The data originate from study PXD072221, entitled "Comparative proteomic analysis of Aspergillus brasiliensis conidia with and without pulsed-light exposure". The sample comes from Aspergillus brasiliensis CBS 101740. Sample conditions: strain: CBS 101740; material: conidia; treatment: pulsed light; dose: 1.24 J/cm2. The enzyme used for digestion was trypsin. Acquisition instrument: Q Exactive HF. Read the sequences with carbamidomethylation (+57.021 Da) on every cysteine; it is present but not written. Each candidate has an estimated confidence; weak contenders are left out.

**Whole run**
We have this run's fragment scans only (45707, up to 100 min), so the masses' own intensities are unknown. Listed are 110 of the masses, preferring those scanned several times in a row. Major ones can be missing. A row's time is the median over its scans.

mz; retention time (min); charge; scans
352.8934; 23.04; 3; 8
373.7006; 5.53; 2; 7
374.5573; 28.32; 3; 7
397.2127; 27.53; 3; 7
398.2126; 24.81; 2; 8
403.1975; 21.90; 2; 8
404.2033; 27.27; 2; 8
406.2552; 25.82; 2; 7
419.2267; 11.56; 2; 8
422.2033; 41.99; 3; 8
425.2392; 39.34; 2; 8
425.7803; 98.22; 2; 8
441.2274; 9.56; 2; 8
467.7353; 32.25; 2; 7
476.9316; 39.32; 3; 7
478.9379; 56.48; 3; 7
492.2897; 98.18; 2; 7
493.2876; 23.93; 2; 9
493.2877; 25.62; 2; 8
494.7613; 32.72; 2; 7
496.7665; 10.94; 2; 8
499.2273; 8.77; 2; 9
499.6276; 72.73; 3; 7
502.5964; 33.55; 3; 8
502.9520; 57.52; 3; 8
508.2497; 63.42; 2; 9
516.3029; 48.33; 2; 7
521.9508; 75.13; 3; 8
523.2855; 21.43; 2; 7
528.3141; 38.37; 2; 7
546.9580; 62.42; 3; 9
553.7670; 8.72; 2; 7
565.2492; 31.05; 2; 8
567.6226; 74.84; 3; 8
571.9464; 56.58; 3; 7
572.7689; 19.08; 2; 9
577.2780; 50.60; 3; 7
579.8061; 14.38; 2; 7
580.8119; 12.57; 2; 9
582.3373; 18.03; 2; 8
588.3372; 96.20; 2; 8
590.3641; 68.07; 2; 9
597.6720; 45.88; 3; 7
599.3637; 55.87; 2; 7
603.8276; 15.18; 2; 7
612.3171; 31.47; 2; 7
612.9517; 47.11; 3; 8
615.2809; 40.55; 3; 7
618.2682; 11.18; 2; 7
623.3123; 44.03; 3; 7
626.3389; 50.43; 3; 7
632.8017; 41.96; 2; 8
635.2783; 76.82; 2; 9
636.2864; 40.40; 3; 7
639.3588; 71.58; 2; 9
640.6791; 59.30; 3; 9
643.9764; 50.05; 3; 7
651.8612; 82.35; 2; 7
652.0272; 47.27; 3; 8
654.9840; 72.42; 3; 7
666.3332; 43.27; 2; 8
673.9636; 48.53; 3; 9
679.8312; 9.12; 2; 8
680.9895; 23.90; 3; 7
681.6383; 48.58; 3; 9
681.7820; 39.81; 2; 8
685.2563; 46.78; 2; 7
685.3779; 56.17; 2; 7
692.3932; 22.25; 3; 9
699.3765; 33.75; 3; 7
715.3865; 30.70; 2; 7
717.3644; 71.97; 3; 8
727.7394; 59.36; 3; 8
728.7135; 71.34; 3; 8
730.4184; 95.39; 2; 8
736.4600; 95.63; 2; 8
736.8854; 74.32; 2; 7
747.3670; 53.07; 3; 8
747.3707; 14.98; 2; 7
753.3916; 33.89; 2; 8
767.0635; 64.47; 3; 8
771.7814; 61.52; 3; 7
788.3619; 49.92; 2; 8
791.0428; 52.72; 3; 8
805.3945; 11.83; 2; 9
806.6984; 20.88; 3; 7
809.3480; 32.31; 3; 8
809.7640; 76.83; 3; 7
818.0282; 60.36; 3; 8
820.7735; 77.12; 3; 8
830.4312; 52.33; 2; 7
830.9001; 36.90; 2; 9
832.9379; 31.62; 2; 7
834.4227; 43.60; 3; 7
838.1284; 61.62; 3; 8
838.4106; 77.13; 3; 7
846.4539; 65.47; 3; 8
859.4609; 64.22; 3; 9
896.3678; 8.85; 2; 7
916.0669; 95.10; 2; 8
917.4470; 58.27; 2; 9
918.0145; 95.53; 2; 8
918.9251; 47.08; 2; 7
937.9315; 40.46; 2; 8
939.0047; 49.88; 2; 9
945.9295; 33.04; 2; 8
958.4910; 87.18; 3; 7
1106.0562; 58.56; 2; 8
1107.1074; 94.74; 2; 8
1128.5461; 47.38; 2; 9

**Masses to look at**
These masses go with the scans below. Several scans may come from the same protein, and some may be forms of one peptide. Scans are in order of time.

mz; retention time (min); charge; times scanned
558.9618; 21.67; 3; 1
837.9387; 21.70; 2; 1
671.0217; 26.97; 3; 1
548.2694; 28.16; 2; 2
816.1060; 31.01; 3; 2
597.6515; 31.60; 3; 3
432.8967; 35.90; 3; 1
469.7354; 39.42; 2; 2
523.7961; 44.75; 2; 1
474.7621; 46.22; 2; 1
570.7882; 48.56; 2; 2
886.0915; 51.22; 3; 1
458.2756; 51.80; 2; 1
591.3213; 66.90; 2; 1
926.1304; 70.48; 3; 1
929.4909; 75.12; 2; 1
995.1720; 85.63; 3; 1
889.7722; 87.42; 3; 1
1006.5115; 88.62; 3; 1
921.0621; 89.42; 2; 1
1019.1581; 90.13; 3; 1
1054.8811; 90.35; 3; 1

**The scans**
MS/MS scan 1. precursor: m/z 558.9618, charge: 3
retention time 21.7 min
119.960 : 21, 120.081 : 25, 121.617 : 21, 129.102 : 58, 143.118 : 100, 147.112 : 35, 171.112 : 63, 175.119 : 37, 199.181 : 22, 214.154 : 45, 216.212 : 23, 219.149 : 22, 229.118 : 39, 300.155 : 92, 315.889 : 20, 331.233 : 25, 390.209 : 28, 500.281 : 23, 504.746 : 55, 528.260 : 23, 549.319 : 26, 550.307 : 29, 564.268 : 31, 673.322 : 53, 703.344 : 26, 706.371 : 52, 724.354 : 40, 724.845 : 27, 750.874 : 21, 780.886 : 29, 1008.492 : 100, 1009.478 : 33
Peak identities:
175.119: y1
390.209: y3
673.322: y6
1008.492: y9
504.746: y9^2
703.344: y12^2
171.112: b2
550.307: b10^2
750.874: b14^2
564.268: y10-H2O^2
143.118: a2
120.081: imm(F)
Suggested sequence: AVVFIHPTHPADTNR (99%)
Protein: 6-methylsalicylate decarboxylase (ASPBRDRAFT_119215, A0A1L9URW6)

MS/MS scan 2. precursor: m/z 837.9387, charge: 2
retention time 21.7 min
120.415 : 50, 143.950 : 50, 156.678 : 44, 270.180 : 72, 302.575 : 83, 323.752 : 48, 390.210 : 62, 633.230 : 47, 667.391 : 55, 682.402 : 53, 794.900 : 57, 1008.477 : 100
Peak identities:
390.210: y3
1008.477: y9
270.180: b3
667.391: b6
Suggested sequence: AVVFIHPTHPADTNR (60%); else another sequence or form (40%)
Protein: 6-methylsalicylate decarboxylase (ASPBRDRAFT_119215, A0A1L9URW6), if the peptide is right

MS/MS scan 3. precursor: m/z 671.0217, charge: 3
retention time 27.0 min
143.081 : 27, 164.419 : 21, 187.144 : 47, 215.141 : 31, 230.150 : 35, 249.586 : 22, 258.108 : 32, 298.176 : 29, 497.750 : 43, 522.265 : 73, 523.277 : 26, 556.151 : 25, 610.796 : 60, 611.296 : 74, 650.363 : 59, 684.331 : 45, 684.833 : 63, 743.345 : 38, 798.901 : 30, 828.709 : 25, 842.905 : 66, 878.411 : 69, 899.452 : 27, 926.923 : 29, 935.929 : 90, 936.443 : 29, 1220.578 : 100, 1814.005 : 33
Peak identities:
522.265: y4
650.363: y5
497.750: y8^2
1220.578: y10
610.796: y10^2
684.331: y11^2
798.901: y13^2
215.141: b2
298.176: b3-H2O
187.144: a2
230.150: internal TK
611.296: y10^2 M+1
684.833: y11^2 M+1
Suggested sequence: LTTVTKFPETQN(deam)KPYSR (80%); else LTTVTKFPETQ(deam)NKPYSR (10%)
The fragments leave the site open.
Protein: 6-methylsalicylate decarboxylase (ASPBRDRAFT_119215, A0A1L9URW6)

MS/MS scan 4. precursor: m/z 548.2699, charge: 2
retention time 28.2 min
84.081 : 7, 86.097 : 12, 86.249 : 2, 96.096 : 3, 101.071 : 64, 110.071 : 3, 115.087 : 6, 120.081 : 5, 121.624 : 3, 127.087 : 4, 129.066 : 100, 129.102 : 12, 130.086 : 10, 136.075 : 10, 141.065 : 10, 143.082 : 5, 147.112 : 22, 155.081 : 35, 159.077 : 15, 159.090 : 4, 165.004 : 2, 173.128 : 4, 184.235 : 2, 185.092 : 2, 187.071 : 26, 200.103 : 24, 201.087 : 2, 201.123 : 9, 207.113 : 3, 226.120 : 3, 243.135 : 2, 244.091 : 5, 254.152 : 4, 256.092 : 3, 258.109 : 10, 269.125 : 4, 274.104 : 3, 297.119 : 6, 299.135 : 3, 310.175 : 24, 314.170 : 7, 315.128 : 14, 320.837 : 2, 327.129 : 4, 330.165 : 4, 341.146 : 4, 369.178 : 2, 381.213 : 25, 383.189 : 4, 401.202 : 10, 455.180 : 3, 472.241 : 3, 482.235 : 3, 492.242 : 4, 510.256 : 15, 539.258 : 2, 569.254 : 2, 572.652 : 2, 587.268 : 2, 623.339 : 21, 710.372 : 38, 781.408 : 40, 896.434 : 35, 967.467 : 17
Peak identities:
147.112: y1
310.175: y2
381.213: y3
510.256: y4
623.339: y5
710.372: y6
781.408: y7
896.434: y8
967.467: y9
129.066: b2
200.103: b3
315.128: b4
129.102: y1-H2O
130.086: y1-NH3
492.242: y4-H2O
297.119: b4-H2O
101.071: a2
539.258: parent-H2O^2
115.087: internal AA-CO
141.065: internal AS-H2O
143.082: internal AA
159.077: internal AS
173.128: internal SL-CO
187.071: internal AD
201.087: internal EA
201.123: internal SL
243.135: internal LE
256.092: internal DAS-H2O
258.109: internal AAD
274.104: internal DAS
314.170: internal LEA
330.165: internal SLE
401.202: internal ASLE
84.081: imm(K-NH3)
86.097: imm(L/I)
136.075: imm(Y)
Suggested sequence: GAADASLEAYK (99%)
Protein: 14-3-3 domain-containing protein (ASPBRDRAFT_123840, A0A1L9UM95)

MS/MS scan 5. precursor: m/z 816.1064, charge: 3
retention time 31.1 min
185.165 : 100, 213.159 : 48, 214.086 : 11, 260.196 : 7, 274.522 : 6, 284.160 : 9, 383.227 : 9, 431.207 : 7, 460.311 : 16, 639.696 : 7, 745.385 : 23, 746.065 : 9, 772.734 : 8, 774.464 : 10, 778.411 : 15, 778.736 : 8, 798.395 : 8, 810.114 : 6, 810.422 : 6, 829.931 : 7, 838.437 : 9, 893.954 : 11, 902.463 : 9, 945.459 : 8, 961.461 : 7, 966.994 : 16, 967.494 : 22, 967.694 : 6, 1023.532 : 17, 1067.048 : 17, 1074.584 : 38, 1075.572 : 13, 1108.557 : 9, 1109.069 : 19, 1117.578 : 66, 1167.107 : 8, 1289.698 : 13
Peak identities:
260.196: y2
460.311: y4
774.464: y7
1074.584: y10
1289.698: y12
838.437: y15^2
902.463: y16^2
966.994: y17^2
1023.532: y18^2
1067.048: y19^2
1117.578: y20^2
745.385: y20^3
1167.107: y21^2
778.411: y21^3
213.159: b2
829.931: y15-NH3^2
893.954: y16-NH3^2
1108.557: y20-H2O^2
1109.069: y20-NH3^2
383.227: b4-H2O
185.165: a2
810.422: parent-NH3^3
967.494: y17^2 M+1
Suggested sequence: IVTSIEQKEESKGNESQVSLIK (99%)
Protein: 14-3-3 domain-containing protein (ASPBRDRAFT_123840, A0A1L9UM95)

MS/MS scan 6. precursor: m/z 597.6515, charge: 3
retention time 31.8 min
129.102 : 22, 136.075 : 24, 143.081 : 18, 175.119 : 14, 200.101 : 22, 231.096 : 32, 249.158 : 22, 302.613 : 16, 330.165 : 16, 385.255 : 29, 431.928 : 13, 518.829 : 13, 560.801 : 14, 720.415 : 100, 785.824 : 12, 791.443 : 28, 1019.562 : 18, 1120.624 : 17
Peak identities:
175.119: y1
385.255: y3
720.415: y6
1019.562: y9
143.081: b2
200.101: internal AQ
231.096: internal TE
330.165: internal TEV
Suggested sequence: AATEVAQTDLAPTHPIR (90%)
Protein: 14-3-3 domain-containing protein (ASPBRDRAFT_123840, A0A1L9UM95)

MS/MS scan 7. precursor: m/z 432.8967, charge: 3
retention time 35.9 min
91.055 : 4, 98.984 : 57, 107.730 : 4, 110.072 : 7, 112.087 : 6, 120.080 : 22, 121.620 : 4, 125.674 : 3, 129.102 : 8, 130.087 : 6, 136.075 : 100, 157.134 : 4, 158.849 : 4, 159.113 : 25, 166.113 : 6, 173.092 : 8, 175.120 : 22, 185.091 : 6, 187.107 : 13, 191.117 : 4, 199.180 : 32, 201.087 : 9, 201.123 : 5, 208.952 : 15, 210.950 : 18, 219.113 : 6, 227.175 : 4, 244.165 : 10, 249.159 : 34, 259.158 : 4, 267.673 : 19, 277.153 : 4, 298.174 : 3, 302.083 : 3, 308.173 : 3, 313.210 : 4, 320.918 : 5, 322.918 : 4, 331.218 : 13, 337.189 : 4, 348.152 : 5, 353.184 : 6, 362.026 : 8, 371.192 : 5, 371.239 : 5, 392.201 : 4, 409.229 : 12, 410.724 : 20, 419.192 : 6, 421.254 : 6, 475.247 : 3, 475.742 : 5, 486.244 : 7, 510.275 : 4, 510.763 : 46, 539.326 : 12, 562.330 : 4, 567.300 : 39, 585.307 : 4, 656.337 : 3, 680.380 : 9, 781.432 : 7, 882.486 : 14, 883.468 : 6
Peak identities:
175.120: y1
331.218: y2
166.113: y2^2
337.189: y6^2
410.724: y7^2
475.247: y8^2
510.763: y9^2
567.300: y10^2
277.153: b2
313.210: y2-H2O
486.244: y4-NH3
585.307: y5-NH3
656.337: y6-NH3
249.159: a2
173.092: internal AE-CO
191.117: internal FA-CO
201.087: internal AE
219.113: internal FA
348.152: internal AEF
419.192: internal AEFA
112.087: imm(R-NH3)
120.080: imm(F)
136.075: imm(Y)
Suggested sequence: YLAEFAVGDRR (99%)
Protein: 14-3-3 domain-containing protein (ASPBRDRAFT_123840, A0A1L9UM95)

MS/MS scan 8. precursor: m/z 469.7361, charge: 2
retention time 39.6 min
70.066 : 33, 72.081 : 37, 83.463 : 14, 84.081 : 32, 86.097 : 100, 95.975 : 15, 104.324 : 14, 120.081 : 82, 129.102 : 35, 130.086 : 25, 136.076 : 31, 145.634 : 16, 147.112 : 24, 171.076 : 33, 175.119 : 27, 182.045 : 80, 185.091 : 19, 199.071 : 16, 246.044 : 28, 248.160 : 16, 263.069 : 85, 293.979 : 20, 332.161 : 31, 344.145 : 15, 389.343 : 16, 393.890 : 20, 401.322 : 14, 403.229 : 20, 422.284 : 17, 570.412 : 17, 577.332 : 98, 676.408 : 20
Peak identities:
147.112: y1
577.332: y5
676.408: y6
263.069: b2
129.102: y1-H2O
130.086: y1-NH3
199.071: b2-CH4SO
332.161: internal PSF
70.066: imm(P)
72.081: imm(V)
84.081: imm(K-NH3)
120.081: imm(F)
Suggested sequence: DM(ox)VPSFVK (65%); else another sequence or form (35%)
Protein: Phosphatase PP2A regulatory subunit A/Splicing factor 3B subunit 1-like HEAT repeat domain-containing protein (ASPBRDRAFT_31397, A0A1L9UFR0), if the peptide is right

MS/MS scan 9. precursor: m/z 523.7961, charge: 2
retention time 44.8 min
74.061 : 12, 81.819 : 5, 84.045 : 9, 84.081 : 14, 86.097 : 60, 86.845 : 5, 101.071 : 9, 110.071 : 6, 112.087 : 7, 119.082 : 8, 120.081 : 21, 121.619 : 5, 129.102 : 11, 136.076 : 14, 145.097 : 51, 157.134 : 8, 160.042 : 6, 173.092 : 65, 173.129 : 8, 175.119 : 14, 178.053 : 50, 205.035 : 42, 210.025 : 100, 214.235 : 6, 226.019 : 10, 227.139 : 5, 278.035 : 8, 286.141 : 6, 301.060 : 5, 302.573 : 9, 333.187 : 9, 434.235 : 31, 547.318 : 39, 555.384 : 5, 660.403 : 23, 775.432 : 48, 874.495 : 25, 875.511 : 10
Peak identities:
175.119: y1
333.187: y3
434.235: y4
547.318: y5
660.403: y6
775.432: y7
874.495: y8
173.092: b2
74.061: a1
145.097: a2
286.141: internal AVD
86.097: imm(L/I)
112.087: imm(R-NH3)
Suggested sequence: TAVDLLTTGR (99%)
Protein: 6-methylsalicylate decarboxylase (ASPBRDRAFT_119215, A0A1L9URW6)

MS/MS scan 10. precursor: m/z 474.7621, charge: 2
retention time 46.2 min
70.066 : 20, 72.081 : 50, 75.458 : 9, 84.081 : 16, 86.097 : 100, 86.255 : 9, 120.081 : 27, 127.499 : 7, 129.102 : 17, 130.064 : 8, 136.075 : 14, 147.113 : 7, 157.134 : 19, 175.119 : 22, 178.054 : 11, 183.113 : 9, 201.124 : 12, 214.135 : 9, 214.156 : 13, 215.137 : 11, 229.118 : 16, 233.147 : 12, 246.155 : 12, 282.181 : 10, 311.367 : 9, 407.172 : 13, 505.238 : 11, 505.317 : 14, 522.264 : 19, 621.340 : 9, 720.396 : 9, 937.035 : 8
Peak identities:
175.119: y1
246.155: y2
522.264: y4
621.340: y5
720.396: y6
229.118: b2
505.238: y4-NH3
201.124: a2
72.081: imm(V)
86.097: imm(L/I)
120.081: imm(F)
Suggested sequence: IDVVFEAR (99%)
Protein: Protein HIR (ASPBRDRAFT_29139, A0A1L9UQS8)

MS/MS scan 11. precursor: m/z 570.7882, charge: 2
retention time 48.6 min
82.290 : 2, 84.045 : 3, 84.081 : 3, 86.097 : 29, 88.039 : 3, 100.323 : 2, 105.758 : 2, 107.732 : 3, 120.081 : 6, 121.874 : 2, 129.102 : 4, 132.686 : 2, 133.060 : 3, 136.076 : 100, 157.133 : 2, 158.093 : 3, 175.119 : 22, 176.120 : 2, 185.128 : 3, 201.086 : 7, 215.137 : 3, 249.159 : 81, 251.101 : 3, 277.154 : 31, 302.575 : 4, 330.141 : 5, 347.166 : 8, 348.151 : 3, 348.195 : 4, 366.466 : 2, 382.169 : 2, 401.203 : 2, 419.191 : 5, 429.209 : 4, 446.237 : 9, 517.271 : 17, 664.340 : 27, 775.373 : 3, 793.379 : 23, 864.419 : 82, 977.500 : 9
Peak identities:
175.119: y1
347.166: y3
446.237: y4
517.271: y5
664.340: y6
793.379: y7
864.419: y8
977.500: y9
277.154: b2
348.195: b3
158.093: y1-NH3
330.141: y3-NH3
429.209: y4-NH3
775.373: y7-H2O
249.159: a2
157.133: internal LA-CO
185.128: internal LA
201.086: internal AE
419.191: internal AEFA
84.045: imm(E-H2O)
86.097: imm(L/I)
88.039: imm(D)
120.081: imm(F)
136.076: imm(Y)
Suggested sequence: YLAEFAVGDR (99%)
Protein: 14-3-3 domain-containing protein (ASPBRDRAFT_123840, A0A1L9UM95)

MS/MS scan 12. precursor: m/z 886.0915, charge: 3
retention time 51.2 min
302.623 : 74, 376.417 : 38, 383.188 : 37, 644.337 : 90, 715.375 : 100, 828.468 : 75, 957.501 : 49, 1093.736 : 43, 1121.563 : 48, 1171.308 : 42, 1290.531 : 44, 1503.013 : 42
Peak identities:
715.375: y8
828.468: y9
957.501: y10
644.337: b6
Suggested sequence: ATDKEVLEENYGGEYELANGAAGVR as its M+1 isotope (60%); else another sequence or form (40%)
Protein: ubiquitinyl hydrolase 1 (ASPBRDRAFT_157239, A0A1L9UCI2), if the peptide is right

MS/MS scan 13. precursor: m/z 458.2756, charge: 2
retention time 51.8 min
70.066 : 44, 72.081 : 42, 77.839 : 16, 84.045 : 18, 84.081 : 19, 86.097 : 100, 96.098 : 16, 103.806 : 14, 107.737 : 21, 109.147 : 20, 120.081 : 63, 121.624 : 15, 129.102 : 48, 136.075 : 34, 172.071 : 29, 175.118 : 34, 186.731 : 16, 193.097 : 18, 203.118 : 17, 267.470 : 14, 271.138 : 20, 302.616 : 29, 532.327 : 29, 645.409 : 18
Peak identities:
175.118: y1
532.327: y4
645.409: y5
172.071: b2
271.138: b3
72.081: imm(V)
86.097: imm(L/I)
Suggested sequence: GNVLLIMR (95%)
Protein: Pentafunctional AROM polypeptide (ASPBRDRAFT_506980, A0A1L9UP61)

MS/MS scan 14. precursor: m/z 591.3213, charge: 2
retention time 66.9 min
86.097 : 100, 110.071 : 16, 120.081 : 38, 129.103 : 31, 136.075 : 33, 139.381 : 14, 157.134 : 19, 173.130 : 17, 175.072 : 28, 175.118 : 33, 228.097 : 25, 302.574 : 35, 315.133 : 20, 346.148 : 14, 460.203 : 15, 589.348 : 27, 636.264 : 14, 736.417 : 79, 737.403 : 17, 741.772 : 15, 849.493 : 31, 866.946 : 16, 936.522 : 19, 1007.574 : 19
Peak identities:
175.118: y1
589.348: y5
736.417: y6
849.493: y7
936.522: y8
1007.574: y9
175.072: b2
346.148: y3-NH3
228.097: b3-H2O
315.133: b4-H2O
86.097: imm(L/I)
120.081: imm(F)
Suggested sequence: SSASIFIIGMR (99%)
Protein: Pentafunctional AROM polypeptide (ASPBRDRAFT_506980, A0A1L9UP61)

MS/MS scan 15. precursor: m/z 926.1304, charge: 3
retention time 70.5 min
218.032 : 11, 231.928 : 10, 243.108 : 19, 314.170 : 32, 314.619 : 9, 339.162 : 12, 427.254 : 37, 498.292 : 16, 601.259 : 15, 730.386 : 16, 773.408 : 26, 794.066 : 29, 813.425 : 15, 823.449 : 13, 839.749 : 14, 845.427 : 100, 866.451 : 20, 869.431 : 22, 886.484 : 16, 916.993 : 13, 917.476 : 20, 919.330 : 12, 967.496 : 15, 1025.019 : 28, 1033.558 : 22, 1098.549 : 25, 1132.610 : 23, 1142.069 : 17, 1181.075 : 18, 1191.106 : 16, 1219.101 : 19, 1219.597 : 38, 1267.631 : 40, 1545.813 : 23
Peak identities:
730.386: y6
886.484: y7
1033.558: y8
1132.610: y9
1545.813: y13
773.408: y13^2
866.451: y15^2
916.993: y16^2
967.496: y17^2
1025.019: y18^2
1098.549: y19^2
1142.069: y20^2
1219.101: y22^2
1267.631: y23^2
845.427: y23^3
243.108: b3
339.162: internal PGPS
601.259: internal PGPSFD
1219.597: y22^2 M+1
Suggested sequence: GNAPGPSFDTTSVGENIVFRPSVNWK (99%)
Protein: Eukaryotic translation initiation factor 3 subunit G (TIF35, A0A1L9UJK3)

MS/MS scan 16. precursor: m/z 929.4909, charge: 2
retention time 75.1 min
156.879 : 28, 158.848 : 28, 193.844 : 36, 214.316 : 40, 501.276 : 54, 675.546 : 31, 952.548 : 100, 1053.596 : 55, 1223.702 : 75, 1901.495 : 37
Peak identities:
501.276: y5
952.548: y10
1053.596: y11
1223.702: y13
Suggested sequence: SVDTTMGLTPLAGLPGATR (60%); else another sequence or form (40%)
Protein: Probable acetate kinase (ASPBRDRAFT_51827, A0A1L9UX41), if the peptide is right

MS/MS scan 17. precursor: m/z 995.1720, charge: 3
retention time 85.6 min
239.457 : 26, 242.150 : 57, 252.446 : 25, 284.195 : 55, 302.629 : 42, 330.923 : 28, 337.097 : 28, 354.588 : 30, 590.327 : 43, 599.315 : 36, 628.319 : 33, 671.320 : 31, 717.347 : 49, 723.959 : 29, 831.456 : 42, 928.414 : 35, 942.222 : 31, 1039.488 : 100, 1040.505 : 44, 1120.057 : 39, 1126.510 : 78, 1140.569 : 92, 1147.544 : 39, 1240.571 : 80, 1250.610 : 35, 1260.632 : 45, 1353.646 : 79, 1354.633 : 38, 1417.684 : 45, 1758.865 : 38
Peak identities:
628.319: y5
1039.488: y9
1126.510: y10
1240.571: y11
1353.646: y12
284.195: b3
242.150: internal GLA
Suggested sequence: LGLALNFSVFYYEILNSPDQACHLAK (90%)
Protein: 14-3-3 domain-containing protein (ASPBRDRAFT_123840, A0A1L9UM95)

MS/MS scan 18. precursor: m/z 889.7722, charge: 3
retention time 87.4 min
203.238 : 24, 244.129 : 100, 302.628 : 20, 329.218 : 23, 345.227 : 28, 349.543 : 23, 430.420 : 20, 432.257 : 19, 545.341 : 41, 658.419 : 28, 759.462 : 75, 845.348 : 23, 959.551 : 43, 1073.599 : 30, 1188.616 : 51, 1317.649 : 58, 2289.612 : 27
Peak identities:
345.227: y3
432.257: y4
545.341: y5
658.419: y6
759.462: y7
959.551: y9
1073.599: y10
1188.616: y11
1317.649: y12
244.129: b3
Suggested sequence: TAAISSEEEFTALEDNAETILSAVR (90%)
Protein: Pentafunctional AROM polypeptide (ASPBRDRAFT_506980, A0A1L9UP61)

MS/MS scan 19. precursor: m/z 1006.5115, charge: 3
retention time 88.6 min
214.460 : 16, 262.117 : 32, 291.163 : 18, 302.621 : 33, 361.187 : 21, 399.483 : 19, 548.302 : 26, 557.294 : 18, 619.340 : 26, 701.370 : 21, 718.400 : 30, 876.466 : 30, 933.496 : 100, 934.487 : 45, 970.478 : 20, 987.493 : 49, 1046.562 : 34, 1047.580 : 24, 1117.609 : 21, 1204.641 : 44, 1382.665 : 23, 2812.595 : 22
Peak identities:
291.163: y3
548.302: y6
619.340: y7
718.400: y8
876.466: y10
933.496: y11
1046.562: y12
1117.609: y13
1204.641: y14
262.117: b2
361.187: b3
701.370: b7
987.493: b11
970.478: b11-NH3
Suggested sequence: FNVPTAAGGTAPAAGNDWLSAIGSAVASVASGK as its M+2 isotope (85%); else FNVPTAAGGTAPAAGN(deam)DWLSAIGSAVASVASGK as its M+1 isotope (5%)
The extra dalton could be deamidation or an isotope peak.
Protein: Protein YOP1 (ASPBRDRAFT_195874, A0A1L9UJH0)

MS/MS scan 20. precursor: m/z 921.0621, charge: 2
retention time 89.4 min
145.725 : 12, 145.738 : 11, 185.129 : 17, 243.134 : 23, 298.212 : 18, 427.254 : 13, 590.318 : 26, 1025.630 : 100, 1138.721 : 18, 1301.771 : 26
Peak identities:
1025.630: y10
1138.721: y11
1301.771: y12
185.129: b2
298.212: b3
243.134: internal IE
427.254: internal AIIE
Suggested sequence: LAIIEYIPLLASQLGVK (90%)
Protein: Phosphatase PP2A regulatory subunit A/Splicing factor 3B subunit 1-like HEAT repeat domain-containing protein (ASPBRDRAFT_31397, A0A1L9UFR0)

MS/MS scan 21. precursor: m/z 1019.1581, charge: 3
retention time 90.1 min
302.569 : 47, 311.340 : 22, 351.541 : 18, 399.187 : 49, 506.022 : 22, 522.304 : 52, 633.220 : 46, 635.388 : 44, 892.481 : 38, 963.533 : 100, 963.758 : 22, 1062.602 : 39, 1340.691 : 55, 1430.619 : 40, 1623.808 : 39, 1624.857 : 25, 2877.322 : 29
Peak identities:
522.304: y4
635.388: y5
892.481: y7
963.533: y8
1062.602: y9
1340.691: y11
1623.808: y14
1430.619: b13
399.187: internal PSVD
633.220: internal PTM(ox)DGD
Suggested sequence: VDLLEDPTM(ox)DGDIPSVDYVAEQLSFLR as its M+2 isotope (85%); else another sequence or form (15%)
Protein: Pentafunctional AROM polypeptide (ASPBRDRAFT_506980, A0A1L9UP61)

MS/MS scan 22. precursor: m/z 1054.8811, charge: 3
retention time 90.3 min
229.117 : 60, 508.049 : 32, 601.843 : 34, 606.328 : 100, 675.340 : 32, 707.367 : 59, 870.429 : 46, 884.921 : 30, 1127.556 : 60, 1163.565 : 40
Peak identities:
606.328: y5
707.367: y6
870.429: y7
1127.556: y10
229.117: b2
Suggested sequence: DLINGLSSTTYVLITDTNIGSLYTPSFQK as its M+1 isotope (50%); else DLIN(deam)GLSSTTYVLITDTNIGSLYTPSFQK (10%); else another sequence or form (40%)
The extra dalton could be deamidation or an isotope peak.
Protein: Pentafunctional AROM polypeptide (ASPBRDRAFT_506980, A0A1L9UP61), if the peptide is right

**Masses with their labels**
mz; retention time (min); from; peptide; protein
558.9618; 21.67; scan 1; AVVFIHPTHPADTNR; 6-methylsalicylate decarboxylase (A0A1L9URW6)
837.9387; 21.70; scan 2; AVVFIHPTHPADTNR (uncertain); 6-methylsalicylate decarboxylase (A0A1L9URW6), if the peptide is right
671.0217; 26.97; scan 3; LTTVTKFPETQN(deam)KPYSR (site uncertain); 6-methylsalicylate decarboxylase (A0A1L9URW6)
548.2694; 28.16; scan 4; GAADASLEAYK; 14-3-3 domain-containing protein (A0A1L9UM95)
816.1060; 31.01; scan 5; IVTSIEQKEESKGNESQVSLIK; 14-3-3 domain-containing protein (A0A1L9UM95)
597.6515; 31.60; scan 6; AATEVAQTDLAPTHPIR; 14-3-3 domain-containing protein (A0A1L9UM95)
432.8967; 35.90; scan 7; YLAEFAVGDRR; 14-3-3 domain-containing protein (A0A1L9UM95)
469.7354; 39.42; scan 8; DM(ox)VPSFVK (uncertain); Phosphatase PP2A regulatory subunit A/Splicing factor 3B subunit 1-like HEAT repeat domain-containing protein (A0A1L9UFR0), if the peptide is right
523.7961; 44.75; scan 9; TAVDLLTTGR; 6-methylsalicylate decarboxylase (A0A1L9URW6)
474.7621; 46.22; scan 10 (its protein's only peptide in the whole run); IDVVFEAR; Protein HIR (A0A1L9UQS8) (rests on one peptide)
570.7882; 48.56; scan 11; YLAEFAVGDR; 14-3-3 domain-containing protein (A0A1L9UM95)
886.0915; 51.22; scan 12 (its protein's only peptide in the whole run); ATDKEVLEENYGGEYELANGAAGVR as its M+1 isotope (uncertain); ubiquitinyl hydrolase 1 (A0A1L9UCI2), if the peptide is right (rests on one peptide)
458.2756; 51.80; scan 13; GNVLLIMR; Pentafunctional AROM polypeptide (A0A1L9UP61)
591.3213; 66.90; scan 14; SSASIFIIGMR; Pentafunctional AROM polypeptide (A0A1L9UP61)
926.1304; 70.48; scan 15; GNAPGPSFDTTSVGENIVFRPSVNWK; TIF35
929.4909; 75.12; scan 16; SVDTTMGLTPLAGLPGATR (uncertain); Probable acetate kinase (A0A1L9UX41), if the peptide is right
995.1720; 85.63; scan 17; LGLALNFSVFYYEILNSPDQACHLAK; 14-3-3 domain-containing protein (A0A1L9UM95)
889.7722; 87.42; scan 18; TAAISSEEEFTALEDNAETILSAVR; Pentafunctional AROM polypeptide (A0A1L9UP61)
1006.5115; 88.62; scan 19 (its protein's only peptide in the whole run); FNVPTAAGGTAPAAGNDWLSAIGSAVASVASGK as its M+2 isotope; Protein YOP1 (A0A1L9UJH0) (rests on one peptide)
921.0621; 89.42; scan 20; LAIIEYIPLLASQLGVK; Phosphatase PP2A regulatory subunit A/Splicing factor 3B subunit 1-like HEAT repeat domain-containing protein (A0A1L9UFR0)
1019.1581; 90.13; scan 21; VDLLEDPTM(ox)DGDIPSVDYVAEQLSFLR as its M+2 isotope; Pentafunctional AROM polypeptide (A0A1L9UP61)
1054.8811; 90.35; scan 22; DLINGLSSTTYVLITDTNIGSLYTPSFQK as its M+1 isotope (only a guess); Pentafunctional AROM polypeptide (A0A1L9UP61), if the peptide is right

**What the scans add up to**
- Scans 1, 3 and 9: 3 peptides of 6-methylsalicylate decarboxylase (ASPBRDRAFT_119215, A0A1L9URW6). These scans cover residues 152-166, 185-194 and 219-235 of its 318 residues. Scan 2 may belong here too.
- Scans 4, 5, 6, 7, 11 and 17: 6 peptides of 14-3-3 domain-containing protein (ASPBRDRAFT_123840, A0A1L9UM95). These scans cover residues 61-82, 130-140 and 142-195 of its 260 residues.
- Scans 13, 14, 18 and 21: 4 peptides of Pentafunctional AROM polypeptide (ASPBRDRAFT_506980, A0A1L9UP61). These scans cover residues 199-223, 864-874, 965-972 and 1084-1110 of its 1588 residues. Scan 22 may belong here too.